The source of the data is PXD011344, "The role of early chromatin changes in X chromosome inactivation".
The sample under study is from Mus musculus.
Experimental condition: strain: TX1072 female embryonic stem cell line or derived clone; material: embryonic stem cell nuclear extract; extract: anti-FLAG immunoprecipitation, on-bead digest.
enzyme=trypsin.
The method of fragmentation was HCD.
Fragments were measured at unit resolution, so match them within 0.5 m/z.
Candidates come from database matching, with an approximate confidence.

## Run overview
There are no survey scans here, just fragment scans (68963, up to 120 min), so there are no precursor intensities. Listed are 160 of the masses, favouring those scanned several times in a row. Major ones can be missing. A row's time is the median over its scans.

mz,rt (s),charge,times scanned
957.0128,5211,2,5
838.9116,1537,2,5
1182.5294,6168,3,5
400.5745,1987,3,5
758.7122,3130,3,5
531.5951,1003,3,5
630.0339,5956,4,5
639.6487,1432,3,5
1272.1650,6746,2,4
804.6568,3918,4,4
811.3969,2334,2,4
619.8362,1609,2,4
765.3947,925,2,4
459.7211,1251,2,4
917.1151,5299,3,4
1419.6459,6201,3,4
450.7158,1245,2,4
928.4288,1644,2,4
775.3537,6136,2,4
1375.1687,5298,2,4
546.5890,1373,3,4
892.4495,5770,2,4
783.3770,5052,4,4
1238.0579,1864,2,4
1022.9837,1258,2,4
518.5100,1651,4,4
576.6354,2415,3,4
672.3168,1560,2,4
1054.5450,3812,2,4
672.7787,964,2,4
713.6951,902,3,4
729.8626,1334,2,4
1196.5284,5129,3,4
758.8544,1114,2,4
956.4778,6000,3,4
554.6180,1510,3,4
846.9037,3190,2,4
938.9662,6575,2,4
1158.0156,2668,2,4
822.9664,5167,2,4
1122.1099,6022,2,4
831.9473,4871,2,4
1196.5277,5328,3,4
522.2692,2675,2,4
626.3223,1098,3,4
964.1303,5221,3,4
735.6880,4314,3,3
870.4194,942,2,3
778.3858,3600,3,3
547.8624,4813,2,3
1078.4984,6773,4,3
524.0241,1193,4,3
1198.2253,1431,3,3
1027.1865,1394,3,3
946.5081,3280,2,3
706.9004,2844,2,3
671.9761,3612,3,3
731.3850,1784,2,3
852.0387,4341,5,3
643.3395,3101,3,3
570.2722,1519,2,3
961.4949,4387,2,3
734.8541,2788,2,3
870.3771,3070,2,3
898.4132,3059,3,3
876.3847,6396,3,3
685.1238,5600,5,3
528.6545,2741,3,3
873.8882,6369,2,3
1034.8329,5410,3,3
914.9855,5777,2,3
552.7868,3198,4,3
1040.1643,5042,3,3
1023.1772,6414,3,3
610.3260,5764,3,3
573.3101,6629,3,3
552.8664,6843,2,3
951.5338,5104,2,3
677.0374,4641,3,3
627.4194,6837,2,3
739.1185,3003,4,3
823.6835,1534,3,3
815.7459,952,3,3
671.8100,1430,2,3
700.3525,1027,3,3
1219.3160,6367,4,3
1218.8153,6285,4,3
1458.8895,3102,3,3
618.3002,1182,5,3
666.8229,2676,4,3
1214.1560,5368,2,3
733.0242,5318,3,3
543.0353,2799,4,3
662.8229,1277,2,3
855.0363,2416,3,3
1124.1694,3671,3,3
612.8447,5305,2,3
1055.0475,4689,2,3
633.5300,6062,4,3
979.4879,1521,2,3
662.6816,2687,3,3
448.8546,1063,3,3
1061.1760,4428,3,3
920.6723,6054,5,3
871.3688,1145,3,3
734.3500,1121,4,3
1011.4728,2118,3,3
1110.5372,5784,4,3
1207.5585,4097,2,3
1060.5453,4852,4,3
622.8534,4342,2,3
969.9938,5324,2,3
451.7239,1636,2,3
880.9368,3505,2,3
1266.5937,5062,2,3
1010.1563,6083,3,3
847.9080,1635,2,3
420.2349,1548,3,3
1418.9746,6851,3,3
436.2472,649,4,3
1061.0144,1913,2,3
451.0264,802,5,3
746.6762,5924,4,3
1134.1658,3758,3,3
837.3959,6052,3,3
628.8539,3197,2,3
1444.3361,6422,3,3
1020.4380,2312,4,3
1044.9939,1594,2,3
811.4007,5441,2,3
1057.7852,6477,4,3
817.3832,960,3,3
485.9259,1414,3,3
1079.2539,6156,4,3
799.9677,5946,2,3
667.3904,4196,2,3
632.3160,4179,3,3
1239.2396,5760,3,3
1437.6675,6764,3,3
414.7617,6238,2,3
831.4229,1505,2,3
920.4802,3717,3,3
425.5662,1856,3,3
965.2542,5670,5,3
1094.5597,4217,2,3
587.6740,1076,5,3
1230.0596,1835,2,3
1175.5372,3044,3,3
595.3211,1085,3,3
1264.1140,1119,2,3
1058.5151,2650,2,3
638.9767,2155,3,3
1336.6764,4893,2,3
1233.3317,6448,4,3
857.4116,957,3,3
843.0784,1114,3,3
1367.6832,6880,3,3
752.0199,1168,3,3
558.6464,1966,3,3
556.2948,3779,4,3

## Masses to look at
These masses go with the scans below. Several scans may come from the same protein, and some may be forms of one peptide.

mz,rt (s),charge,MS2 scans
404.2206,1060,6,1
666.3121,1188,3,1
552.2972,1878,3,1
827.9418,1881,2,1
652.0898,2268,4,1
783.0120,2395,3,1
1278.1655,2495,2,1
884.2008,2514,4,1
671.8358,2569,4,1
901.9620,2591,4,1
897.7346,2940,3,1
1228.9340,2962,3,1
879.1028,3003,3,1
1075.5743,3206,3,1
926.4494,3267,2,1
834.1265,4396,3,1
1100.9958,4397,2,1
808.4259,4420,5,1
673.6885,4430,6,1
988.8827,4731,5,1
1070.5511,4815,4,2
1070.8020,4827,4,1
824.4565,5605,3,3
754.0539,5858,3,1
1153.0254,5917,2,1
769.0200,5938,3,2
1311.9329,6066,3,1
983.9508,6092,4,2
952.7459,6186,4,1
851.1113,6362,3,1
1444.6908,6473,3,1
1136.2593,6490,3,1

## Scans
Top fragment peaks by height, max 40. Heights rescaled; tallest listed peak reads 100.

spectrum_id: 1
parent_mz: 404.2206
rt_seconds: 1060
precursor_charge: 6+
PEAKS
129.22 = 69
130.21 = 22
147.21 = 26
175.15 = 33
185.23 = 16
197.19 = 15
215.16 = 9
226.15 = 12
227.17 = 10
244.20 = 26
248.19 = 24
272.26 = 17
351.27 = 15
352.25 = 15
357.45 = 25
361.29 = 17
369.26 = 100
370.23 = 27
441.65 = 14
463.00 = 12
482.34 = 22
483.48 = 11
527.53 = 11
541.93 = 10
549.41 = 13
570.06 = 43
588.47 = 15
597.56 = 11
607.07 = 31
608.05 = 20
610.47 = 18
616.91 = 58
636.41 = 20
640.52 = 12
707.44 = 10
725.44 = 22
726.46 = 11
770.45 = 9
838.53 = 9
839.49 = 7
Proposed peptide: none found

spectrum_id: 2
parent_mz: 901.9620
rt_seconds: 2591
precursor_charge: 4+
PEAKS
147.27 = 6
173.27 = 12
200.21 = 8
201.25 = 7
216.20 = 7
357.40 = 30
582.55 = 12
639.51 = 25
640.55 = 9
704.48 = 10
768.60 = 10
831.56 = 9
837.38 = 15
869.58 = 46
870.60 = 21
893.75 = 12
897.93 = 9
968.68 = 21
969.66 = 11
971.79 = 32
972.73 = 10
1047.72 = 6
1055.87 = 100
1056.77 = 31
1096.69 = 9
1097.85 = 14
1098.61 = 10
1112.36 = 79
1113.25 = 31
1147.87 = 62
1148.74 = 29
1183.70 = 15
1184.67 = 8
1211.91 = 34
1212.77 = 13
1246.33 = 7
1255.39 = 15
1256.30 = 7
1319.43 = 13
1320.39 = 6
Proposed peptide: SLDGAAAAESTDRSPRPTSAPAIAQSQVTEGPGAPIK (prob. 90%)
From: Protein 4.1 (Epb41, P48193)
Annotated peaks: 147.27 -> y1 | 173.27 -> a2 | 201.25 -> b2 | 357.40 -> y3 | 582.55 -> y6 | 639.51 -> y7 | 640.55 -> y7 isotope | 704.48 -> b22+++ | 768.60 -> y8 | 837.38 -> b26+++ | 869.58 -> y9 | 870.60 -> y9 isotope | 897.93 -> prec-H2O++++ | 968.68 -> y10 | 969.66 -> y10 isotope | 971.79 -> b20++ | 1055.87 -> b22++ | 1096.69 -> y11 | 1112.36 -> b23++ | 1147.87 -> b24++ | 1183.70 -> y12 | 1184.67 -> y12 isotope | 1211.91 -> b25++ | 1246.33 -> b26-H2O++ | 1255.39 -> b26++ | 1319.43 -> b27++

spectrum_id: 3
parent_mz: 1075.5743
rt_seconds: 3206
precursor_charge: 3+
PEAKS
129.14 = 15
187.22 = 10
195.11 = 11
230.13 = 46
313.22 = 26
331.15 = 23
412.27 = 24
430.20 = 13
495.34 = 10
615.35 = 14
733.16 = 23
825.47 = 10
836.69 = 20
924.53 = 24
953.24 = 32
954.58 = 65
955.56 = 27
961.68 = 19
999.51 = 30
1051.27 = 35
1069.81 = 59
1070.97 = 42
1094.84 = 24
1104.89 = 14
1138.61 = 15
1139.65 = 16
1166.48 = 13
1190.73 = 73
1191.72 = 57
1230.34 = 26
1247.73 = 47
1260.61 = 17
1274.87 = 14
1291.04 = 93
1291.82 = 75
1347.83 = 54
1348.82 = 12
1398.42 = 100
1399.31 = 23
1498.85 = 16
Proposed peptide: TQTVTISDTAN[Deamidated]AVKSEIPTKDVPIVHTETK (prob. 75%); TQTVTISDTANAVKSEIPTKDVPIVHTETK picked at isotope +1 (prob. 5%)
Either deamidation, or the instrument picked a heavier isotope.
From: Protein 4.1 (Epb41, P48193), if the peptide is right
Annotated peaks for the leading candidate: 129.14 -> y1-H2O | 230.13 -> b2 | 313.22 -> b3-H2O | 331.15 -> b3 | 412.27 -> b4-H2O | 430.20 -> b4 | 615.35 -> y5 | 733.16 -> y13++ | 924.53 -> y8 | 961.68 -> y17++ | 999.51 -> y28+++ | 1069.81 -> prec-H2O+++ | 1138.61 -> y10 | 1139.65 -> y21++ | 1247.73 -> y23++ | 1291.04 -> y24++ | 1347.83 -> y25++ | 1398.42 -> y26++

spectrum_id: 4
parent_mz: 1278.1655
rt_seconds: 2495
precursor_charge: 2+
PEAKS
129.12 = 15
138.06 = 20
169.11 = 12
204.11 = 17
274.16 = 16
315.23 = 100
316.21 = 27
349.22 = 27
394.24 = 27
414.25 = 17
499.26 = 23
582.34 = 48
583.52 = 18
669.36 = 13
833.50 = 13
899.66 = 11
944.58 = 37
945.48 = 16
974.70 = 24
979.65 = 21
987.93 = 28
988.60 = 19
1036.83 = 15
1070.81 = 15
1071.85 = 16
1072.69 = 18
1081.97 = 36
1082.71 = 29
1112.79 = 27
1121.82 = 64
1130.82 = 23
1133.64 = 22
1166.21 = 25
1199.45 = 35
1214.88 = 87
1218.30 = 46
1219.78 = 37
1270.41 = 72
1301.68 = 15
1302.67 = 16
Proposed peptide: KPPAPPSPVQSQSPSTNWSPAVPAK (prob. 90%)
From: Serine/arginine repetitive matrix protein 1 (Srrm1, Q52KI8)
Annotated peaks: 129.12 -> y1-H2O | 315.23 -> y3 | 394.24 -> b4 | 414.25 -> y4 | 582.34 -> y6 | 583.52 -> y6 isotope | 669.36 -> y7 | 1070.81 -> y10 | 1072.69 -> y21-H2O++ | 1081.97 -> y21++ | 1301.68 -> b13

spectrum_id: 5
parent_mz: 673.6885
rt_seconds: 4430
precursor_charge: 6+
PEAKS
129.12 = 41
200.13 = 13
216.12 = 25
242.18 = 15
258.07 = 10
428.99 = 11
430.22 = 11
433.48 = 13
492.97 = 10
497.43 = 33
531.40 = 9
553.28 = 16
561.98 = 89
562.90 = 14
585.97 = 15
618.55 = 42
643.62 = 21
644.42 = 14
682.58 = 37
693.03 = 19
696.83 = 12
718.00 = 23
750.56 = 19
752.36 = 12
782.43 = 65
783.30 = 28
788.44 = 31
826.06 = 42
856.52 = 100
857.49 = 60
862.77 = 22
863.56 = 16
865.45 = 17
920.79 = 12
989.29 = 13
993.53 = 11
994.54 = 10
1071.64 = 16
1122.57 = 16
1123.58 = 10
Proposed peptide: KLHDEEIQELQAQIQEQHVQIDVDVSKPDLTAALR (prob. 99%)
From: Vimentin (Vim, P20152)
Annotated peaks: 242.18 -> b2 | 428.99 -> y8++ | 430.22 -> y4 | 433.48 -> b7++ | 492.97 -> y9++ | 497.43 -> b8++ | 531.40 -> y5 | 561.98 -> b9++ | 585.97 -> y11++ | 618.55 -> b10++ | 643.62 -> y12++ | 644.42 -> y6 | 682.58 -> b11++ | 693.03 -> y13++ | 718.00 -> b12++ | 750.56 -> y14++ | 752.36 -> b6 | 788.44 -> y21+++ | 826.06 -> y22+++ | 856.52 -> y8 | 857.49 -> y8 isotope | 865.45 -> b7 | 920.79 -> y17++ | 989.29 -> y18++ | 993.53 -> b8 | 1071.64 -> y10 | 1122.57 -> b9 | 1123.58 -> b9 isotope

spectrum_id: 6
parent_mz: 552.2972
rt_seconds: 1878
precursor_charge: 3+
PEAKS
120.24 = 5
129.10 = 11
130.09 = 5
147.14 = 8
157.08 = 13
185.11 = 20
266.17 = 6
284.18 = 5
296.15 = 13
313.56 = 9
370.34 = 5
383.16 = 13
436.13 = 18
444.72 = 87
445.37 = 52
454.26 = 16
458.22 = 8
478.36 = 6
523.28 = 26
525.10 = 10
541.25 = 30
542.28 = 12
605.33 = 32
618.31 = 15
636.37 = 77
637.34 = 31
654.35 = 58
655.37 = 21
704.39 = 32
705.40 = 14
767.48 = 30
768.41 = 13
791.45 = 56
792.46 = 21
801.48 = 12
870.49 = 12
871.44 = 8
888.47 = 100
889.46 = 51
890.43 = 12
Proposed peptide: SAHSASLIPSVSNGSLK (prob. 99%)
From: Sickle tail protein (Skt, A2AQ25)
Annotated peaks: 129.10 -> y1-H2O | 147.14 -> y1 | 296.15 -> b3 | 383.16 -> b4 | 444.72 -> y9++ | 454.26 -> b5 | 523.28 -> b6-H2O | 541.25 -> b6 | 542.28 -> b6 isotope | 605.33 -> y6 | 636.37 -> b7-H2O | 637.34 -> b7-H2O isotope | 654.35 -> b7 | 655.37 -> b7 isotope | 704.39 -> y7 | 705.40 -> y7 isotope | 767.48 -> b8 | 768.41 -> b8 isotope | 791.45 -> y8 | 792.46 -> y8 isotope | 870.49 -> y9-H2O | 888.47 -> y9 | 889.46 -> y9 isotope

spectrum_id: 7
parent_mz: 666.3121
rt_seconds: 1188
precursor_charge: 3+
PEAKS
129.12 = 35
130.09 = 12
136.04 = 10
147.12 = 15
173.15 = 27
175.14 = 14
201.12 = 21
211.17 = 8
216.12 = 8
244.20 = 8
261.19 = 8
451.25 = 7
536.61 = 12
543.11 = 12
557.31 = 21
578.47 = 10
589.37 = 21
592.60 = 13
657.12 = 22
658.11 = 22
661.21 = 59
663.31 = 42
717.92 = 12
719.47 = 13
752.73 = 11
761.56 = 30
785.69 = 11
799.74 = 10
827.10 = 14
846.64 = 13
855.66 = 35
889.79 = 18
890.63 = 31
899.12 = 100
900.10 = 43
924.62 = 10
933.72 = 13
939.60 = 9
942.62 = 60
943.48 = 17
Proposed peptide: LSSGMSRPPANAETFSCNK (prob. 99%)
From: Structural maintenance of chromosomes flexible hinge domain-containing protein 1 (Smchd1, Q6P5D8)
Annotated peaks: 129.12 -> y1-H2O | 147.12 -> y1 | 173.15 -> a2 or b4++ | 201.12 -> b2 | 244.20 -> y2-NH3 | 261.19 -> y2 | 451.25 -> y4 | 543.11 -> y10++ | 717.92 -> y13++ | 719.47 -> b7 | 761.56 -> y14++ | 827.10 -> y15++ | 855.66 -> y16++ | 899.12 -> y17++ | 942.62 -> y18++

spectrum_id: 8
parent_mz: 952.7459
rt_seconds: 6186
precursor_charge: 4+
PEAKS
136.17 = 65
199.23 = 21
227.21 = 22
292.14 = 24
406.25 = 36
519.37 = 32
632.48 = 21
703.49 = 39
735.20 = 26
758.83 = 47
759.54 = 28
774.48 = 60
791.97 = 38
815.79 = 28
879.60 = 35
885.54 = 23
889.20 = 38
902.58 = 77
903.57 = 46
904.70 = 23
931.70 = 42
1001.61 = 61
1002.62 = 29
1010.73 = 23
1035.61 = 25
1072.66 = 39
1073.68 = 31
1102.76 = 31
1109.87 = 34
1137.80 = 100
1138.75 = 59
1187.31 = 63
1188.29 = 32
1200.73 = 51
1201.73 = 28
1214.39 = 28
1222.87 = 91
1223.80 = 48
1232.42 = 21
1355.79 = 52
Proposed peptide: LLQDFFNGKELNKSINPDEAVAYGAAVQAAILSGDK picked at isotope +1 (prob. 50%); LLQDFFN[Deamidated]GKELNKSINPDEAVAYGAAVQAAILSGDK (prob. 25%)
Either deamidation, or the instrument picked a heavier isotope.
From: Heat shock cognate 71 kDa protein (Hspa8, P63017), if the peptide is right
Annotated peaks for the leading candidate: 136.17 -> Y immonium | 199.23 -> a2 | 227.21 -> b2 | 406.25 -> y4 | 519.37 -> y5 | 632.48 -> y6 | 703.49 -> y7 | 735.20 -> b19+++ | 758.83 -> b20+++ | 774.48 -> y8 | 791.97 -> b21+++ | 815.79 -> b22+++ | 885.54 -> y9-NH3 | 889.20 -> b24+++ | 902.58 -> y9 | 903.57 -> y9 isotope | 931.70 -> b16++ | 1001.61 -> y10 | 1002.62 -> y10 isotope | 1035.61 -> a9 or b29+++ | 1072.66 -> y11 | 1073.68 -> y11 isotope | 1137.80 -> b20++ | 1187.31 -> b21++ | 1200.73 -> y13 | 1201.73 -> y13 isotope | 1222.87 -> b22++ | 1232.42 -> y35+++

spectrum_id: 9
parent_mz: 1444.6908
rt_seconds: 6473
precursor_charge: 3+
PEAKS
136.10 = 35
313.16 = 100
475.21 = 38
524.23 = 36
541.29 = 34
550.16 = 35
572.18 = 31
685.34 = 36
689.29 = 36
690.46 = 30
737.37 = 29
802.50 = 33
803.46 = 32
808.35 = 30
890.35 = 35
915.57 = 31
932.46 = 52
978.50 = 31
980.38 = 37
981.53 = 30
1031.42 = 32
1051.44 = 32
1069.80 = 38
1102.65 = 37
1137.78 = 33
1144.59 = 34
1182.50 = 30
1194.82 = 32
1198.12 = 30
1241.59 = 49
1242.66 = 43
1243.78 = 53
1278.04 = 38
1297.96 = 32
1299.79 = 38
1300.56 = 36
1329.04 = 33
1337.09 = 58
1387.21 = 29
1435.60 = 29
Proposed peptide: QALVEFEDVLGACNAVN[Deamidated]YAADNQIYIAGHPAFVNYSTSQK (prob. 40%); QALVEFEDVLGACNAVNYAADN[Deamidated]QIYIAGHPAFVNYSTSQK (prob. 15%); QALVEFEDVLGACN[Deamidated]AVNYAADNQIYIAGHPAFVNYSTSQK (prob. 15%); QALVEFEDVLGACNAVNYAADNQ[Deamidated]IYIAGHPAFVNYSTSQK (prob. 10%)
The fragments leave the site open.
From: Heterogeneous nuclear ribonucleoprotein L (Hnrnpl, Q8R081), if the peptide is right
Annotated peaks for the leading candidate: 136.10 -> Y immonium | 313.16 -> b3 | 524.23 -> b5-NH3 | 541.29 -> b5 | 550.16 -> y5 | 932.46 -> b8 | 1031.42 -> b9 | 1144.59 -> y10 or b10 | 1198.12 -> y22++ | 1241.59 -> y11 | 1242.66 -> y11 isotope | 1337.09 -> y24++ | 1435.60 -> y13

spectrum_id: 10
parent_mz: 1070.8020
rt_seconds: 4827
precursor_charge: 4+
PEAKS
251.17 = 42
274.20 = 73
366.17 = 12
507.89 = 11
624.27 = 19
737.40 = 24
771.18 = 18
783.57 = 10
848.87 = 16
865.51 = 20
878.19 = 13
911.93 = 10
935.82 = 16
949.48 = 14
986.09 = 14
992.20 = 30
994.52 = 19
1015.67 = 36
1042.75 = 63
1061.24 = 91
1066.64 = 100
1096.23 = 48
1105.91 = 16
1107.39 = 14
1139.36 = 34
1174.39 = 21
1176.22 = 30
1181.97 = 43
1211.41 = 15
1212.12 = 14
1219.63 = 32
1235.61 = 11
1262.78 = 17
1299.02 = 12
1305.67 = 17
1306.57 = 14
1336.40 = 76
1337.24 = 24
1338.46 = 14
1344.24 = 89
Proposed peptide: LHDEEIQELQAQIQEQHVQIDVDVSKPDLTAALRDVR picked at isotope +1 (prob. 20%); LHDEEIQELQAQIQEQHVQ[Deamidated]IDVDVSKPDLTAALRDVR (prob. 20%); LHDEEIQELQAQIQEQ[Deamidated]HVQIDVDVSKPDLTAALRDVR (prob. 15%); LHDEEIQELQAQIQ[Deamidated]EQHVQIDVDVSKPDLTAALRDVR (prob. 15%)
From: Vimentin (Vim, P20152), if the peptide is right
Annotated peaks for the leading candidate: 251.17 -> b2 | 274.20 -> y2 | 366.17 -> b3 | 507.89 -> y9++ | 624.27 -> b5 | 737.40 -> b6 | 771.18 -> y14++ | 783.57 -> y7-NH3 or y21+++ | 865.51 -> b7 | 878.19 -> y16++ | 935.82 -> y17++ | 949.48 -> y25+++ | 992.20 -> y18++ or y26+++ | 994.52 -> b8 | 1015.67 -> y27+++ | 1096.23 -> y29+++ | 1105.91 -> y20++ | 1139.36 -> y30+++ | 1174.39 -> y21++ | 1181.97 -> y31+++ | 1219.63 -> y32+++ | 1235.61 -> b10 | 1305.67 -> y34+++ | 1336.40 -> b35+++

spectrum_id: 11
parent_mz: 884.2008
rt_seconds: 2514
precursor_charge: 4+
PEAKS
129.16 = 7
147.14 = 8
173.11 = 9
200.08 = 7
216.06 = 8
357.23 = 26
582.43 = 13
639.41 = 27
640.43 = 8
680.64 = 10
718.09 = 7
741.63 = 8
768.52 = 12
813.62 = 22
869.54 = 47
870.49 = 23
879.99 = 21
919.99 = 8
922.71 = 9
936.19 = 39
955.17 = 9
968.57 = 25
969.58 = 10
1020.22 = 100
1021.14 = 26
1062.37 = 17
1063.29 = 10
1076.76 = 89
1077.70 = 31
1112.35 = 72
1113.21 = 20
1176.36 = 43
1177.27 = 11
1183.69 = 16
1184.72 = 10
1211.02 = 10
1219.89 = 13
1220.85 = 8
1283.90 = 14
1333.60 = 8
Proposed peptide: SLDGAAAESTDRSPRPTSAPAIAQSQVTEGPGAPIK (prob. 90%)
From: a variant or close relative of Protein 4.1 (Epb41, P48193)
Annotated peaks: 129.16 -> y1-H2O | 147.14 -> y1 | 173.11 -> a2 | 357.23 -> y3 | 582.43 -> y6 | 639.41 -> y7 | 640.43 -> y7 isotope | 680.64 -> b21+++ | 718.09 -> b22+++ | 768.52 -> y8 | 813.62 -> b25+++ | 869.54 -> y9 | 870.49 -> y9 isotope | 879.99 -> prec-H2O++++ | 936.19 -> b19++ | 968.57 -> y10 | 969.58 -> y10 isotope | 1020.22 -> b21++ | 1076.76 -> b22++ | 1112.35 -> b23++ | 1176.36 -> b24++ | 1183.69 -> y12 | 1184.72 -> y12 isotope | 1219.89 -> b25++ | 1283.90 -> b26++ | 1333.60 -> b27++

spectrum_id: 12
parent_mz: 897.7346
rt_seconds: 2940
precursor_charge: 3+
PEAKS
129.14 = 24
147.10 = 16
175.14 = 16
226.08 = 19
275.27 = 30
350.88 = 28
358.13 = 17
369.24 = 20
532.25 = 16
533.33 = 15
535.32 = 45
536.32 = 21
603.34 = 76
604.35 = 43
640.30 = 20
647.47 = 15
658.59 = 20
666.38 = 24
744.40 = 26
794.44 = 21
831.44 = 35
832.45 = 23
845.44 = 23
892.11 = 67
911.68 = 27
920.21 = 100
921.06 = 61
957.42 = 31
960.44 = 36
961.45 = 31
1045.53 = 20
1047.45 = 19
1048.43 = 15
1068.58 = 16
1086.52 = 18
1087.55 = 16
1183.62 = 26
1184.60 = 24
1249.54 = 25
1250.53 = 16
Proposed peptide: RPDYAPMESSDEEDEEFQFIKK picked at isotope +1 (prob. 90%)
From: Microfibrillar-associated protein 1A (Mfap1a, C0HKD8)
Annotated peaks: 129.14 -> a1 or y1-H2O | 147.10 -> y1 | 275.27 -> y2 | 350.88 -> b6++ | 369.24 -> b3 | 532.25 -> b4 | 535.32 -> y4 | 536.32 -> y4 isotope | 603.34 -> b5 | 831.44 -> b7 | 832.45 -> b7 isotope | 845.44 -> y21+++ | 960.44 -> b8 | 1047.45 -> b9 | 1048.43 -> b9 isotope | 1068.58 -> y8 | 1183.62 -> y9 | 1184.60 -> y9 isotope | 1249.54 -> b11 | 1250.53 -> b11 isotope

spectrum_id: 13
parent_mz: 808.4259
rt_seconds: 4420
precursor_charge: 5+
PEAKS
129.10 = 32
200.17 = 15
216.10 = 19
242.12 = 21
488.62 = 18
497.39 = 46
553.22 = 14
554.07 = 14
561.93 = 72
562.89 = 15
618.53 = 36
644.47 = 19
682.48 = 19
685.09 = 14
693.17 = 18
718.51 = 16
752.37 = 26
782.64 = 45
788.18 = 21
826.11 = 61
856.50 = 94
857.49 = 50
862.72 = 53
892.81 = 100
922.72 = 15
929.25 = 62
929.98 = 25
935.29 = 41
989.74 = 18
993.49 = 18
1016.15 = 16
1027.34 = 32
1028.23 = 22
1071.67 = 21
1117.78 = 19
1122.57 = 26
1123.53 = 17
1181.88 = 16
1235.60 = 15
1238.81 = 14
Proposed peptide: KLHDEEIQELQAQIQEQHVQIDVDVSKPDLTAALR picked at isotope +1 (prob. 85%)
From: Vimentin (Vim, P20152)
Annotated peaks: 242.12 -> b2 | 497.39 -> b8++ | 561.93 -> b9++ | 618.53 -> b10++ | 644.47 -> y6 | 682.48 -> b11++ | 693.17 -> y13++ | 752.37 -> b6 | 788.18 -> y21+++ | 826.11 -> y22+++ | 856.50 -> y8 | 857.49 -> y8 isotope | 935.29 -> y25+++ | 993.49 -> b8 | 1071.67 -> y10 | 1117.78 -> y20++ | 1122.57 -> b9 | 1123.53 -> b9 isotope | 1181.88 -> y21++ | 1235.60 -> b10

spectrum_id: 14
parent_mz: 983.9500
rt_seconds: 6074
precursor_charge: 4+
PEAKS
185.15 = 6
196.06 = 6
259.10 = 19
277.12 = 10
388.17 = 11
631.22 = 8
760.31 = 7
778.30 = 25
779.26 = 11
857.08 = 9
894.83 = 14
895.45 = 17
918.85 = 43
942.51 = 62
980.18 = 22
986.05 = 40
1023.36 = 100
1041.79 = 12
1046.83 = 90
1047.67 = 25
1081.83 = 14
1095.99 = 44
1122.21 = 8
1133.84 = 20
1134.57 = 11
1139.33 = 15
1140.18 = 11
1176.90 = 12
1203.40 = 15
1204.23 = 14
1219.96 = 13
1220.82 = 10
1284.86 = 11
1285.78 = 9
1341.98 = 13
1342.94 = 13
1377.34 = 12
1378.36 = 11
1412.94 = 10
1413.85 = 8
Proposed peptide: EM[Oxidation]EENFALEAANYQDTIGRLQDEIQNMKEEMAR (prob. 99%)
From: Vimentin (Vim, P20152)
Annotated peaks: 259.10 -> b2-H2O | 277.12 -> b2 | 388.17 -> b3-H2O | 631.22 -> b5-H2O | 778.30 -> b6-H2O | 857.08 -> y21+++ | 894.83 -> y22+++ | 918.85 -> y23+++ | 942.51 -> y24+++ | 1046.83 -> y27+++ | 1081.83 -> y18++ | 1095.99 -> y28+++ | 1133.84 -> y29+++ | 1139.33 -> y19++ | 1176.90 -> y30+++ | 1203.40 -> y20++ | 1219.96 -> y31+++ | 1284.86 -> y21++ | 1341.98 -> y22++ | 1377.34 -> y23++ | 1412.94 -> y24++

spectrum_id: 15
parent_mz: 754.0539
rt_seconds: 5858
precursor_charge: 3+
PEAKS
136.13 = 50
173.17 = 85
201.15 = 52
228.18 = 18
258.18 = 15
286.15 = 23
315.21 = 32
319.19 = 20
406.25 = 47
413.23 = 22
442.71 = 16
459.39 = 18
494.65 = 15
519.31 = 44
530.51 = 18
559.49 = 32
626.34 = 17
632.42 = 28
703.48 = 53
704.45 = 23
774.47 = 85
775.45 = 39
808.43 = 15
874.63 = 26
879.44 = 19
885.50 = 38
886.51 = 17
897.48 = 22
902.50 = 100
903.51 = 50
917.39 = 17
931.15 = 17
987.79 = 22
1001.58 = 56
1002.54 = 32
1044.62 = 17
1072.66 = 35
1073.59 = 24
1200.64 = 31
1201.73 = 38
Proposed peptide: SINPDEAVAYGAAVQAAILSGDK (prob. 99%)
From: Heat shock cognate 71 kDa protein (Hspa8, P63017)
Annotated peaks: 136.13 -> Y immonium | 173.17 -> a2 | 201.15 -> b2 | 315.21 -> b3 | 319.19 -> y3 | 406.25 -> y4 | 519.31 -> y5 | 559.49 -> b11++ | 632.42 -> y6 | 703.48 -> y7 | 704.45 -> y7 isotope | 774.47 -> y8 | 775.45 -> y8 isotope | 808.43 -> b8-H2O | 879.44 -> b9-H2O | 885.50 -> y9-NH3 | 886.51 -> y9-NH3 isotope | 897.48 -> b9 | 902.50 -> y9 | 903.51 -> y9 isotope | 1001.58 -> y10 | 1002.54 -> y10 isotope | 1072.66 -> y11 | 1073.59 -> y11 isotope | 1200.64 -> y13

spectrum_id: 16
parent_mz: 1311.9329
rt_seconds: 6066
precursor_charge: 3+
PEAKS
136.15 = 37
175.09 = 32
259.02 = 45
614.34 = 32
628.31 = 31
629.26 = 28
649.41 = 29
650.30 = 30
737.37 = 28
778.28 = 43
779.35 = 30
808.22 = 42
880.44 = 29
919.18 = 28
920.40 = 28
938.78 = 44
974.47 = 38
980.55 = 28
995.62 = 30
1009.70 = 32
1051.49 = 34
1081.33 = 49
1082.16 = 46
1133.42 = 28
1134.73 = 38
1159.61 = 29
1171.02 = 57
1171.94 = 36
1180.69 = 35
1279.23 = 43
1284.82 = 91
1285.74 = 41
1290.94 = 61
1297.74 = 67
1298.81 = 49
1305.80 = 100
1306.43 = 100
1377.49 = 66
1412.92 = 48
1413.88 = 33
Proposed peptide: EM[Oxidation]EENFALEAANYQDTIGRLQDEIQNMKEEMAR picked at isotope +1 (prob. 85%)
From: Vimentin (Vim, P20152)
Annotated peaks: 136.15 -> Y immonium | 175.09 -> y1 | 649.41 -> b5 | 650.30 -> y16+++ | 778.28 -> b6-H2O | 974.47 -> y16++ | 980.55 -> b8 | 1284.82 -> y21++ | 1305.80 -> prec-H2O+++ | 1377.49 -> y23++ | 1412.92 -> y24++

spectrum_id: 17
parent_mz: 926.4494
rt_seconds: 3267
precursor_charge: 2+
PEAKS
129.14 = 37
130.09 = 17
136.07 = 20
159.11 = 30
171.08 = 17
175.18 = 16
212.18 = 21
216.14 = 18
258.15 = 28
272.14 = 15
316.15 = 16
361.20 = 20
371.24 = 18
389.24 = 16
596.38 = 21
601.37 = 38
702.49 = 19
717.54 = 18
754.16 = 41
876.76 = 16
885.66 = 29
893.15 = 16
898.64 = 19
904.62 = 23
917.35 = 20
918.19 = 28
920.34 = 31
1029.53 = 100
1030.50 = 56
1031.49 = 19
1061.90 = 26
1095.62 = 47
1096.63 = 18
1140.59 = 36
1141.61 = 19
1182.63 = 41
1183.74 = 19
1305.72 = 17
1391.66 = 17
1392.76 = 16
Proposed peptide: VASMASFQPTETPDLEK picked at isotope +1 (prob. 99%)
From: Sperm-associated antigen 5 (Spag5, Q7TME2)
Annotated peaks: 129.14 -> y1-H2O | 171.08 -> b2 | 258.15 -> b3 | 361.20 -> a4 | 371.24 -> b4-H2O or y3-H2O | 389.24 -> b4 or y3 | 601.37 -> y5 | 702.49 -> y6 | 876.76 -> y16++ | 1029.53 -> y9 | 1030.50 -> y9 isotope | 1140.59 -> y10-NH3 | 1141.61 -> y10-NH3 isotope | 1391.66 -> y12 | 1392.76 -> y12 isotope

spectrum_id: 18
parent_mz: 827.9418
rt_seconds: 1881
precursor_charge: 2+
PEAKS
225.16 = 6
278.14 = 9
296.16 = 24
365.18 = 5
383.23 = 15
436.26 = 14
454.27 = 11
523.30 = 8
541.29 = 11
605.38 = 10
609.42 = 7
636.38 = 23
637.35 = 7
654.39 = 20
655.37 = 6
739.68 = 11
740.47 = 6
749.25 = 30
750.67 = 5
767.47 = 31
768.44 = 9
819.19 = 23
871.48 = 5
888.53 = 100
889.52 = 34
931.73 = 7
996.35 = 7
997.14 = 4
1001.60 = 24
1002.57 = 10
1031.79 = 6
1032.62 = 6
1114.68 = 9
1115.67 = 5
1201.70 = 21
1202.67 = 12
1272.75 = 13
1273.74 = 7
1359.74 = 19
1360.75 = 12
Same neutral mass as scan 6, at another charge and at about the same time. The peaks in common include scan 6's b3, b4, b5, b6, b7, b8, y6 and y9.
Proposed peptide: SAHSASLIPSVSNGSLK (prob. 99%)
From: Sickle tail protein (Skt, A2AQ25)
Annotated peaks: 278.14 -> b3-H2O | 296.16 -> b3 | 365.18 -> b4-H2O | 383.23 -> b4 | 436.26 -> b5-H2O | 454.27 -> b5 | 523.30 -> b6-H2O | 541.29 -> b6 | 605.38 -> y6 | 636.38 -> b7-H2O | 654.39 -> b7 | 655.37 -> b7 isotope | 767.47 -> b8 | 768.44 -> b8 isotope | 819.19 -> prec-H2O++ | 871.48 -> y9-NH3 | 888.53 -> y9 | 889.52 -> y9 isotope | 1001.60 -> y10 | 1002.57 -> y10 isotope | 1114.68 -> y11 | 1115.67 -> y11 isotope | 1201.70 -> y12 | 1202.67 -> y12 isotope | 1272.75 -> y13 | 1273.74 -> y13 isotope | 1359.74 -> y14 | 1360.75 -> y14 isotope

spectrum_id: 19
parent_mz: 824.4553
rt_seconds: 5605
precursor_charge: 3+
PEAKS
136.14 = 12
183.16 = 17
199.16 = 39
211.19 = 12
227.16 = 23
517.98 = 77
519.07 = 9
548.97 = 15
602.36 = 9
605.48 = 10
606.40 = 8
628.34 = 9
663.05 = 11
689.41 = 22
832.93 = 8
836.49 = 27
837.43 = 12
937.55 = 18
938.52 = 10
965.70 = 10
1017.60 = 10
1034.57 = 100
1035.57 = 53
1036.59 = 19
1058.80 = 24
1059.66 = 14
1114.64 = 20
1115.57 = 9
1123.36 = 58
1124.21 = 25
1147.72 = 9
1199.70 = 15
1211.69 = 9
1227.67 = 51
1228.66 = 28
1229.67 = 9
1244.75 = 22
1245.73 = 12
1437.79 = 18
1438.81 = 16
Proposed peptide: LLEGEESRISLPLPTFSSLNLR (prob. 99%)
From: Vimentin (Vim, P20152)
Annotated peaks: 199.16 -> a2 | 227.16 -> b2 | 517.98 -> y9++ | 602.36 -> y5 | 605.48 -> b11-H2O++ | 663.05 -> b12++ | 689.41 -> y6 | 836.49 -> y7 | 837.43 -> y7 isotope | 937.55 -> y8 | 938.52 -> y8 isotope | 965.70 -> y17++ | 1017.60 -> y9-NH3 | 1034.57 -> y9 | 1058.80 -> y19++ | 1114.64 -> b10 | 1115.57 -> b10 isotope | 1123.36 -> y20++ | 1147.72 -> y10 | 1227.67 -> b11 | 1228.66 -> b11 isotope | 1244.75 -> y11 | 1245.73 -> y11 isotope | 1437.79 -> b13 | 1438.81 -> b13 isotope

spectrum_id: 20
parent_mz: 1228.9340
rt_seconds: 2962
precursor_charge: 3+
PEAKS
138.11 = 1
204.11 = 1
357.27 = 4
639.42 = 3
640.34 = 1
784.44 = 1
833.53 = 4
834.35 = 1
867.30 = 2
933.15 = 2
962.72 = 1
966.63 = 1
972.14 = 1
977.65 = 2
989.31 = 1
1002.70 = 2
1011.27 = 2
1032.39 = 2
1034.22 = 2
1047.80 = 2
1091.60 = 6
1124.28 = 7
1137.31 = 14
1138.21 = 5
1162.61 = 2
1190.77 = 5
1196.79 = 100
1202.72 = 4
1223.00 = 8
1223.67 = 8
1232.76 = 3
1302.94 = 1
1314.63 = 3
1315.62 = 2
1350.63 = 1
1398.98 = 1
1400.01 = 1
Proposed peptide: SLDGAAAAESTDRS[Phospho]PRPTSAPAIAQSQVTEGPGAPIK (prob. 40%); SLDGAAAAES[Phospho]TDRSPRPTSAPAIAQSQVTEGPGAPIK (prob. 5%); S[Phospho]LDGAAAAESTDRSPRPTSAPAIAQSQVTEGPGAPIK (prob. 5%)
The fragments leave the site open.
From: Protein 4.1 (Epb41, P48193), if the peptide is right
Annotated peaks for the leading candidate: 357.27 -> y3 | 639.42 -> y7 | 640.34 -> y7 isotope | 977.65 -> y29-H3PO4+++ | 1091.60 -> y34-H3PO4+++ | 1124.28 -> y34+++ | 1137.31 -> y23++ | 1162.61 -> y35+++ | 1202.72 -> b25-H3PO4++ | 1223.00 -> prec-H2O+++ | 1314.63 -> b14-H3PO4 | 1315.62 -> b14-H3PO4 isotope

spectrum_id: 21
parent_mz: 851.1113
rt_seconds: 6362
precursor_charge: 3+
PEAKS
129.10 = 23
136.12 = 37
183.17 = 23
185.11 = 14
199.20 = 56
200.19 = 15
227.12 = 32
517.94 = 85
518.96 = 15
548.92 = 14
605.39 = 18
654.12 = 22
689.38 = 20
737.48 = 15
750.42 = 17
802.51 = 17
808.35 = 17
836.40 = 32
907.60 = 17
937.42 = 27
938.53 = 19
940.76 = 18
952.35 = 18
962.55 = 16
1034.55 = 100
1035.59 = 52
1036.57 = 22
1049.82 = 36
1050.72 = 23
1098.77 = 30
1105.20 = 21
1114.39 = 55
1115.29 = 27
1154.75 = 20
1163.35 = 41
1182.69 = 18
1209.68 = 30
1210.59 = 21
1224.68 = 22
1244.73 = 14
Against scan 19, the neutral mass is about 79.97 Da heavier. Recurring here: that scan's b2, y6, y7, y8, y9, y9++ and y11. Moved by the same mass, divided by the ion's charge: scan 19's y19++ to 1098.77, y20++ to 1163.35.
Proposed peptide: LLEGEESRIS[Phospho]LPLPTFSSLNLR (prob. 55%); LLEGEES[Phospho]RISLPLPTFSSLNLR (prob. 35%)
The fragments leave the site open.
From: Vimentin (Vim, P20152)
Annotated peaks for the leading candidate: 199.20 -> a2 | 227.12 -> b2 | 517.94 -> y9++ | 548.92 -> b10-H3PO4++ | 605.39 -> b11-H3PO4++ | 654.12 -> b12-H3PO4++ or b11++ | 689.38 -> y6 | 750.42 -> b13-H2O++ | 808.35 -> b14++ | 836.40 -> y7 | 937.42 -> y8 | 938.53 -> y8 isotope | 940.76 -> y16++ | 1034.55 -> y9 | 1035.59 -> y9 isotope | 1049.82 -> y19-H3PO4++ | 1098.77 -> y19++ | 1114.39 -> y20-H3PO4++ | 1163.35 -> y20++ | 1209.68 -> b11-H3PO4 | 1210.59 -> b11-H3PO4 isotope | 1244.73 -> y11

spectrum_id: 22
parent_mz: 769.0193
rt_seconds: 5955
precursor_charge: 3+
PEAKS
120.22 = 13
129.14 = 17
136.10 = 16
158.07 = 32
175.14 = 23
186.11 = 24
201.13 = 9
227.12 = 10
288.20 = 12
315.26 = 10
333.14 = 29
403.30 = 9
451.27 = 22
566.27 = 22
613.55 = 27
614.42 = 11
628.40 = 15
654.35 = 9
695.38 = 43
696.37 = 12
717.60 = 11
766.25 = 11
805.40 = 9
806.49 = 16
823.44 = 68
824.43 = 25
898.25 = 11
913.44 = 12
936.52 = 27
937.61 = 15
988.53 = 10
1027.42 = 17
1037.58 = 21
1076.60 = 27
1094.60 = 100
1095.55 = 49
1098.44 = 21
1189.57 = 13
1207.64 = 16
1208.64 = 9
Proposed peptide: NAFACFDEEAIGTIQEDYLR (prob. 99%)
From: a variant or close relative of Myosin regulatory light chain 12B (Myl12b, Q3THE2)
Annotated peaks: 120.22 -> F immonium | 136.10 -> Y immonium | 158.07 -> a2 | 175.14 -> y1 | 186.11 -> b2 | 288.20 -> y2 | 315.26 -> b3-H2O | 333.14 -> b3 | 451.27 -> y3 | 566.27 -> y4 | 654.35 -> b6 | 695.38 -> y5 | 696.37 -> y5 isotope | 805.40 -> y6-H2O | 823.44 -> y6 | 824.43 -> y6 isotope | 898.25 -> b8 | 936.52 -> y7 | 937.61 -> y7 isotope | 1027.42 -> b9 | 1037.58 -> y8 | 1076.60 -> y9-H2O | 1094.60 -> y9 | 1095.55 -> y9 isotope | 1098.44 -> b10 | 1207.64 -> y10 | 1208.64 -> y10 isotope

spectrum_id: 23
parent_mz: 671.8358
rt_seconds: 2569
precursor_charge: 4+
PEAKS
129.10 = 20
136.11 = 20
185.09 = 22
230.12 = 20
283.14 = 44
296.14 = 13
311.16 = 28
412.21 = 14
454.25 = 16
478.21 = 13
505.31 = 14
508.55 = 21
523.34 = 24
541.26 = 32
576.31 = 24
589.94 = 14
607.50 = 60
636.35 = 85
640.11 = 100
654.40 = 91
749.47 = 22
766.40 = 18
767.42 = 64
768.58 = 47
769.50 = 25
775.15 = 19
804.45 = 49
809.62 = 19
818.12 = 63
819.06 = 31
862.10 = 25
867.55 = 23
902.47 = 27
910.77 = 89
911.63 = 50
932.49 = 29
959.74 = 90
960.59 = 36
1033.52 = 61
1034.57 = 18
Relative to scan 6, the neutral mass is about 1029.44 Da heavier. The peaks in common include scan 6's b3, b5, b6, b7 and b8. Moved by the same mass, divided by the ion's charge: scan 6's y9++ to 959.74 (y18++ here).
Proposed peptide: SAHSASLIPSVSNGSLKFQS[Phospho]PPHAGK (prob. 55%); SAHSASLIPSVSNGS[Phospho]LKFQSPPHAGK (prob. 20%)
The fragments leave the site open.
From: Sickle tail protein (Skt, A2AQ25), if the peptide is right
Annotated peaks for the leading candidate: 129.10 -> y1-H2O | 296.14 -> b3 | 412.21 -> y4 | 454.25 -> b5 | 523.34 -> b6-H2O | 541.26 -> b6 | 636.35 -> b7-H2O | 640.11 -> y18+++ or y12-H3PO4++ | 654.40 -> b7 | 749.47 -> b8-H2O | 767.42 -> b8 | 804.45 -> b23+++ | 818.12 -> y15++ | 862.10 -> y17-H3PO4++ | 867.55 -> y16++ | 910.77 -> y17++ or y18-H3PO4++ | 959.74 -> y18++

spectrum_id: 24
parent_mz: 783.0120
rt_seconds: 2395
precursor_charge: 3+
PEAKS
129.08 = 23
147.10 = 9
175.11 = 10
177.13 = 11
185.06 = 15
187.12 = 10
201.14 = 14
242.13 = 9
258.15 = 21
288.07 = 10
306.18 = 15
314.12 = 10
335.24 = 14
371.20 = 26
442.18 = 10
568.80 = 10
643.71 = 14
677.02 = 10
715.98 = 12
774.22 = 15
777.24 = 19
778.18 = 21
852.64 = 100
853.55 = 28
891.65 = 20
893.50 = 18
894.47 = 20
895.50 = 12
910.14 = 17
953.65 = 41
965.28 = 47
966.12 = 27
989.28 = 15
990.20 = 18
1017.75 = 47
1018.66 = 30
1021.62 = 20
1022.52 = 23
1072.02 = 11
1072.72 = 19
Proposed peptide: [Acetyl]-AAEGASDPAGLSEGSGRDGAVDGCR (prob. 90%)
From: Structural maintenance of chromosomes flexible hinge domain-containing protein 1 (Smchd1, Q6P5D8)
Annotated peaks: 175.11 -> y1 | 185.06 -> b2 | 314.12 -> b3 | 335.24 -> y3 | 371.20 -> b4 | 442.18 -> b5 | 568.80 -> y18+++ | 774.22 -> y8-H2O | 777.24 -> prec-H2O+++ | 778.18 -> b17++ | 852.64 -> y18++ | 910.14 -> y19++ | 953.65 -> y20++ | 989.28 -> y21++ | 1017.75 -> y22++

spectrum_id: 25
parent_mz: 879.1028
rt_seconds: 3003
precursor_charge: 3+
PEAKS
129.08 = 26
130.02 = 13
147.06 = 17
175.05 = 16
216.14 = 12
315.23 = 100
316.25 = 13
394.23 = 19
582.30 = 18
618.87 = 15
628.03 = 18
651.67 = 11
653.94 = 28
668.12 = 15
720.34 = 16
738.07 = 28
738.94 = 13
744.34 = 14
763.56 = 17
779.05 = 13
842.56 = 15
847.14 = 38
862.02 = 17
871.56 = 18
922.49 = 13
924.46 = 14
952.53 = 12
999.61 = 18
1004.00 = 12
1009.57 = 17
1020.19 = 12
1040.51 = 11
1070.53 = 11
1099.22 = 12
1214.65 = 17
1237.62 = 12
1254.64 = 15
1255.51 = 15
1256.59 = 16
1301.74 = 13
Against scan 4, the neutral mass is about 79.97 Da heavier. Recurring here: that scan's b4, y3, y6 and y10.
Proposed peptide: KPPAPPSPVQSQS[Phospho]PSTNWSPAVPAK (prob. 55%); KPPAPPSPVQSQSPSTNWS[Phospho]PAVPAK (prob. 15%); KPPAPPSPVQS[Phospho]QSPSTNWSPAVPAK (prob. 10%); KPPAPPSPVQSQSPS[Phospho]TNWSPAVPAK (prob. 5%)
The fragments leave the site open.
From: Serine/arginine repetitive matrix protein 1 (Srrm1, Q52KI8)
Annotated peaks for the leading candidate: 129.08 -> y1-H2O | 147.06 -> y1 | 315.23 -> y3 | 394.23 -> b4 | 582.30 -> y6 | 618.87 -> y12-H2O++ | 628.03 -> y12++ | 871.56 -> b9 | 952.53 -> y9-NH3 | 999.61 -> b10 | 1070.53 -> y10 | 1214.65 -> b12 | 1237.62 -> y12-NH3 | 1254.64 -> y12 | 1255.51 -> y12 isotope

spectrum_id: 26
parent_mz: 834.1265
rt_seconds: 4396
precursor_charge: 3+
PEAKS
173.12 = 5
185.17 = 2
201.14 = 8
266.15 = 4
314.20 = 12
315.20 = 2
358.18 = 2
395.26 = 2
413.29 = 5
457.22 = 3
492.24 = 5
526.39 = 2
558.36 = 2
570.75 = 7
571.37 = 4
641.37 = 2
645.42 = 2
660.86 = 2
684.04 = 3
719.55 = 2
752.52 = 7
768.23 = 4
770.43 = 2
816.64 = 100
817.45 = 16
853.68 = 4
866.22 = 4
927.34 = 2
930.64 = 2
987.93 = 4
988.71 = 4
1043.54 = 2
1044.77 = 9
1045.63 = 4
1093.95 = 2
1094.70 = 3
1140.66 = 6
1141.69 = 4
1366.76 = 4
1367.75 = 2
Proposed peptide: SLLVLDEVPPAPEPPTSISPASRK (prob. 99%)
From: Sickle tail protein (Skt, A2AQ25)
Annotated peaks: 173.12 -> a2 | 201.14 -> b2 | 314.20 -> b3 | 395.26 -> b4-H2O | 413.29 -> b4 | 526.39 -> b5 | 558.36 -> y5 | 570.75 -> y11++ | 641.37 -> b6 | 645.42 -> y6 | 684.04 -> y13++ | 752.52 -> b7-H2O | 770.43 -> b7 | 816.64 -> y16++ | 866.22 -> y17++ | 930.64 -> y18++ | 987.93 -> y19++ | 1043.54 -> y10 | 1044.77 -> y20++ | 1140.66 -> y11 | 1366.76 -> y13 | 1367.75 -> y13 isotope

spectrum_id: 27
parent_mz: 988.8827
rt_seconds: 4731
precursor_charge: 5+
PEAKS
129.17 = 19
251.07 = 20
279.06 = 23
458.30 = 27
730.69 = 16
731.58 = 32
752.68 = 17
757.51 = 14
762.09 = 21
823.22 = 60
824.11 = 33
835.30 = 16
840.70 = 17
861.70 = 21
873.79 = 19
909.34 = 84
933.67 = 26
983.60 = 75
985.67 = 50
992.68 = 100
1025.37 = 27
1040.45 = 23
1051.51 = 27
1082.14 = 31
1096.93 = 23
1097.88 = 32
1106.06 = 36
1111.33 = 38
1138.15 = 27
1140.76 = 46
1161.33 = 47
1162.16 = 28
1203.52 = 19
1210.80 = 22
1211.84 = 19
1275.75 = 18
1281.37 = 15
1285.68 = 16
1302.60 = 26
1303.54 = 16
Proposed peptide: none found

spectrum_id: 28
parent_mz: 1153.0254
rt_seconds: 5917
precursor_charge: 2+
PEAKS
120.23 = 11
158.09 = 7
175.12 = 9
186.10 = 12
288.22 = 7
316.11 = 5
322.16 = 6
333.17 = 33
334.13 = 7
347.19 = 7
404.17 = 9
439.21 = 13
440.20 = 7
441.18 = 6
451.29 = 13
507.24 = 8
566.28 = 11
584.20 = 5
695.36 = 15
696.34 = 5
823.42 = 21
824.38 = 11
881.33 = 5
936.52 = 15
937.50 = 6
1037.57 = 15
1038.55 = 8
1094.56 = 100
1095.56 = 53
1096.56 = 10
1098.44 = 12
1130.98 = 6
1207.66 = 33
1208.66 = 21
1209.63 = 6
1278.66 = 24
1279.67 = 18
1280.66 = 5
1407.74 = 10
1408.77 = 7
The same neutral mass as scan 22, at another charge. Shared peaks include that scan's y3, y4, y5, y6, y7, y8, y9 and y10.
Proposed peptide: NAFACFDEEAIGTIQEDYLR (prob. 99%)
From: a variant or close relative of Myosin regulatory light chain 12B (Myl12b, Q3THE2)
Annotated peaks: 120.23 -> F immonium | 175.12 -> y1 | 186.10 -> b2 | 288.22 -> y2 | 316.11 -> b3-NH3 | 333.17 -> b3 | 404.17 -> b4 | 451.29 -> y3 | 507.24 -> b5 | 566.28 -> y4 | 695.36 -> y5 | 696.34 -> y5 isotope | 823.42 -> y6 | 824.38 -> y6 isotope | 881.33 -> b8-NH3 | 936.52 -> y7 | 937.50 -> y7 isotope | 1037.57 -> y8 | 1038.55 -> y8 isotope | 1094.56 -> y9 | 1095.56 -> y9 isotope | 1098.44 -> b10 | 1207.66 -> y10 | 1208.66 -> y10 isotope | 1278.66 -> y11 | 1279.67 -> y11 isotope | 1407.74 -> y12 | 1408.77 -> y12 isotope

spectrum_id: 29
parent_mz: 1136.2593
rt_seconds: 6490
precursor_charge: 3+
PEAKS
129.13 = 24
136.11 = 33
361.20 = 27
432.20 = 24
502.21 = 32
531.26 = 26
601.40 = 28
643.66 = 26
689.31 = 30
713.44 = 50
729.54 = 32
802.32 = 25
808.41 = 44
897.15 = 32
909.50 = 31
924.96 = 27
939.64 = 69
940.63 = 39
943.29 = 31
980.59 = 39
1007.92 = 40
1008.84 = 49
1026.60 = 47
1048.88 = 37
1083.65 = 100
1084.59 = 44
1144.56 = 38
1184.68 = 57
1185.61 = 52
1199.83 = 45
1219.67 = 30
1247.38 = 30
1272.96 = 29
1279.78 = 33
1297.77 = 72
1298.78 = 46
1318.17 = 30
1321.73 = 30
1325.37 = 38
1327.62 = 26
Proposed peptide: FLGAPNLPVYTVDCSSSGTSILTGSPIQVQNIK (prob. 90%)
From: Structural maintenance of chromosomes flexible hinge domain-containing protein 1 (Smchd1, Q6P5D8)
Annotated peaks: 129.13 -> y1-H2O | 136.11 -> Y immonium | 361.20 -> a4 | 502.21 -> y4 | 601.40 -> y5 | 713.44 -> b7 | 729.54 -> y6 | 909.50 -> b9 | 939.64 -> y8 | 940.63 -> y8 isotope | 1026.60 -> y9 | 1083.65 -> y10 | 1084.59 -> y10 isotope | 1184.68 -> y11 | 1185.61 -> y11 isotope | 1297.77 -> y12 | 1298.78 -> y12 isotope

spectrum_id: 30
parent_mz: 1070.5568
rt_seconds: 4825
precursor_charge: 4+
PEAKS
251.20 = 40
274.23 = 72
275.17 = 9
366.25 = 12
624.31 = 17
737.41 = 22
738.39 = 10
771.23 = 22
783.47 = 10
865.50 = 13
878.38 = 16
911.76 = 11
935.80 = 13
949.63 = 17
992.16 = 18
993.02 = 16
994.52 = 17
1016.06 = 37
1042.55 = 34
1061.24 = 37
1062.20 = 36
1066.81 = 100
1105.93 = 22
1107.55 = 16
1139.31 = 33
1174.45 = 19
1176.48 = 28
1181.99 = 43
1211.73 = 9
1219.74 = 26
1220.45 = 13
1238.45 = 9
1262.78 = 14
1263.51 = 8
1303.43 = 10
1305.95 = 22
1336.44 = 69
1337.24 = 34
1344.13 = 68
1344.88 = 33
Proposed peptide: LHDEEIQELQAQIQEQHVQIDVDVSKPDLTAALRDVR (prob. 90%)
From: Vimentin (Vim, P20152)
Annotated peaks: 251.20 -> b2 | 274.23 -> y2 | 366.25 -> b3 | 624.31 -> b5 | 737.41 -> b6 | 738.39 -> b6 isotope | 771.23 -> y14++ | 783.47 -> y7-NH3 or y21+++ | 865.50 -> b7 | 878.38 -> y16++ | 911.76 -> y24+++ | 935.80 -> y17++ | 992.16 -> y18++ or y26+++ | 994.52 -> b8 | 1105.93 -> y20++ | 1107.55 -> b9 | 1139.31 -> y30+++ | 1174.45 -> y21++ | 1181.99 -> y31+++ | 1219.74 -> y32+++ | 1238.45 -> y22++ | 1263.51 -> b21++ | 1336.44 -> b35+++ | 1344.13 -> y35+++

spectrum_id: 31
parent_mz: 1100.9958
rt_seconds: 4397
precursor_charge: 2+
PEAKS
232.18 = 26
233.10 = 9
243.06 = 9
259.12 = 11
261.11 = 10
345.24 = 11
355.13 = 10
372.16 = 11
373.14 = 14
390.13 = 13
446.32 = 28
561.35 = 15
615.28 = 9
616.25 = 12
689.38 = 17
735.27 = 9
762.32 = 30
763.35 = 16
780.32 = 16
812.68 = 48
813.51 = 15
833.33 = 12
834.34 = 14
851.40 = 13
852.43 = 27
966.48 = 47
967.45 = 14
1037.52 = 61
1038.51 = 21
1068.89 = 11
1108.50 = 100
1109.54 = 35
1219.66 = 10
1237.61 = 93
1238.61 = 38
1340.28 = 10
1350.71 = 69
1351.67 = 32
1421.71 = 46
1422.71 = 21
Proposed peptide: EMEENFALEAANYQDTIGR (prob. 99%)
From: Vimentin (Vim, P20152)
Annotated peaks: 232.18 -> y2 | 243.06 -> b2-H2O | 261.11 -> b2 | 345.24 -> y3 | 372.16 -> b3-H2O | 373.14 -> b3-NH3 | 390.13 -> b3 | 446.32 -> y4 | 561.35 -> y5 | 615.28 -> b5-H2O | 616.25 -> b5-NH3 | 689.38 -> y6 | 762.32 -> b6-H2O | 780.32 -> b6 | 833.33 -> b7-H2O | 834.34 -> b7-NH3 | 851.40 -> b7 | 852.43 -> y7 | 966.48 -> y8 | 967.45 -> y8 isotope | 1037.52 -> y9 | 1038.51 -> y9 isotope | 1108.50 -> y10 | 1109.54 -> y10 isotope | 1219.66 -> y11-H2O | 1237.61 -> y11 | 1238.61 -> y11 isotope | 1350.71 -> y12 | 1351.67 -> y12 isotope | 1421.71 -> y13 | 1422.71 -> y13 isotope

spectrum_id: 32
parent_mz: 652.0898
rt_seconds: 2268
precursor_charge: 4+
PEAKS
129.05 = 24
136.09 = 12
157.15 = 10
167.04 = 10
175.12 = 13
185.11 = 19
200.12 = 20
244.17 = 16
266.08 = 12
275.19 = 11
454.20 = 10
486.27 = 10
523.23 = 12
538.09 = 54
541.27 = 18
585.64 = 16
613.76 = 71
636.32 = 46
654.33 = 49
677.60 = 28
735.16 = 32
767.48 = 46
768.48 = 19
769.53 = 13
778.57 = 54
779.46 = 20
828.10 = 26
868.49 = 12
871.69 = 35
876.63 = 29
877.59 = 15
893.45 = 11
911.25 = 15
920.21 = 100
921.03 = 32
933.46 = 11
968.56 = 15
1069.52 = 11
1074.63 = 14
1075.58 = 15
Against scan 6, the neutral mass is about 950.46 Da heavier. Recurring here: that scan's b5, b6, b7 and b8. Moved by the same mass, divided by the ion's charge: that scan's y9++ to 920.21 (y18++ here).
Proposed peptide: SAHSASLIPSVSN[Deamidated]GSLKFQSPPHAGK (prob. 80%)
From: Sickle tail protein (Skt, A2AQ25), if the peptide is right
Annotated peaks: 129.05 -> y1-H2O | 275.19 -> y3 | 454.20 -> b5 | 523.23 -> b6-H2O | 541.27 -> b6 | 613.76 -> y18+++ | 636.32 -> b7-H2O | 654.33 -> b7 | 677.60 -> y13++ | 735.16 -> y14++ | 767.48 -> b8 | 768.48 -> b8 isotope | 778.57 -> y15++ | 828.10 -> y16++ | 871.69 -> y17++ | 893.45 -> b18++ | 911.25 -> y18-H2O++ | 920.21 -> y18++ | 933.46 -> b10-H2O | 968.56 -> y9

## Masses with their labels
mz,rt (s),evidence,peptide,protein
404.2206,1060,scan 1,unknown,-
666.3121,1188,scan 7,LSSGMSRPPANAETFSCNK,Smchd1
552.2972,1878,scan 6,SAHSASLIPSVSNGSLK,Skt
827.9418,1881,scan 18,SAHSASLIPSVSNGSLK,Skt
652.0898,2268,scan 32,SAHSASLIPSVSN[Deamidated]GSLKFQSPPHAGK (uncertain),"Skt, if the peptide is right"
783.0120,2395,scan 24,[Acetyl]-AAEGASDPAGLSEGSGRDGAVDGCR,Smchd1
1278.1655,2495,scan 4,KPPAPPSPVQSQSPSTNWSPAVPAK,Srrm1
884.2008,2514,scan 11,SLDGAAAESTDRSPRPTSAPAIAQSQVTEGPGAPIK,a variant or close relative of Epb41
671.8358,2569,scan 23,SAHSASLIPSVSNGSLKFQS[Phospho]PPHAGK (uncertain),"Skt, if the peptide is right"
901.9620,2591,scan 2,SLDGAAAAESTDRSPRPTSAPAIAQSQVTEGPGAPIK,Epb41
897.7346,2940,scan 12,RPDYAPMESSDEEDEEFQFIKK picked at isotope +1,Mfap1a
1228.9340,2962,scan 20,SLDGAAAAESTDRS[Phospho]PRPTSAPAIAQSQVTEGPGAPIK (only a guess),"Epb41, if the peptide is right"
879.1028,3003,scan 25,KPPAPPSPVQSQS[Phospho]PSTNWSPAVPAK (site uncertain),Srrm1
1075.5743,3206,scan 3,TQTVTISDTAN[Deamidated]AVKSEIPTKDVPIVHTETK (uncertain),"Epb41, if the peptide is right"
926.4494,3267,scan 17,VASMASFQPTETPDLEK picked at isotope +1,Spag5
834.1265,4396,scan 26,SLLVLDEVPPAPEPPTSISPASRK,Skt
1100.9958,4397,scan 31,EMEENFALEAANYQDTIGR,Vim
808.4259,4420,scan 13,KLHDEEIQELQAQIQEQHVQIDVDVSKPDLTAALR picked at isotope +1,Vim
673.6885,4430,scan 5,KLHDEEIQELQAQIQEQHVQIDVDVSKPDLTAALR,Vim
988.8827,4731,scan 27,unknown,-
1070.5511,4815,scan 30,LHDEEIQELQAQIQEQHVQIDVDVSKPDLTAALRDVR,Vim
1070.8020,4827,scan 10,LHDEEIQELQAQIQEQHVQIDVDVSKPDLTAALRDVR picked at isotope +1 (only a guess),"Vim, if the peptide is right"
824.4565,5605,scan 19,LLEGEESRISLPLPTFSSLNLR,Vim
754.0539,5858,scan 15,SINPDEAVAYGAAVQAAILSGDK,Hspa8
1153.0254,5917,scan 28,NAFACFDEEAIGTIQEDYLR,a variant or close relative of Myl12b
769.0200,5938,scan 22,NAFACFDEEAIGTIQEDYLR,a variant or close relative of Myl12b
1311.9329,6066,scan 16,EM[Oxidation]EENFALEAANYQDTIGRLQDEIQNMKEEMAR picked at isotope +1,Vim
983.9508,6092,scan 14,EM[Oxidation]EENFALEAANYQDTIGRLQDEIQNMKEEMAR,Vim
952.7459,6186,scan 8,LLQDFFNGKELNKSINPDEAVAYGAAVQAAILSGDK picked at isotope +1 (uncertain),"Hspa8, if the peptide is right"
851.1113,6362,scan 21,LLEGEESRIS[Phospho]LPLPTFSSLNLR (site uncertain),Vim
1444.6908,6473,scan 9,QALVEFEDVLGACNAVN[Deamidated]YAADNQIYIAGHPAFVNYSTSQK (only a guess),"Hnrnpl, if the peptide is right"
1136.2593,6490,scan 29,FLGAPNLPVYTVDCSSSGTSILTGSPIQVQNIK,Smchd1

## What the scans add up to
- Scans 2 and 11: 2 peptides of Protein 4.1 (Epb41, P48193) or of its close relatives. Scans 3 and 20 may belong here too.
- Scans 5, 13, 14, 16, 19, 21, 30 and 31: 5 peptides of Vimentin (Vim, P20152). These scans cover residues 236-273, 346-378 and 403-424 of its 466 residues. Scan 10 may belong here too.
- Scans 6, 18 and 26: 2 peptides of Sickle tail protein (Skt, A2AQ25). These scans cover residues 1716-1739 and 1849-1865 of its 1946 residues. Scans 23 and 32 may belong here too.
- Scans 7, 24 and 29: 3 peptides of Structural maintenance of chromosomes flexible hinge domain-containing protein 1 (Smchd1, Q6P5D8). These scans cover residues 2-26, 972-1004 and 1418-1436 of its 2007 residues.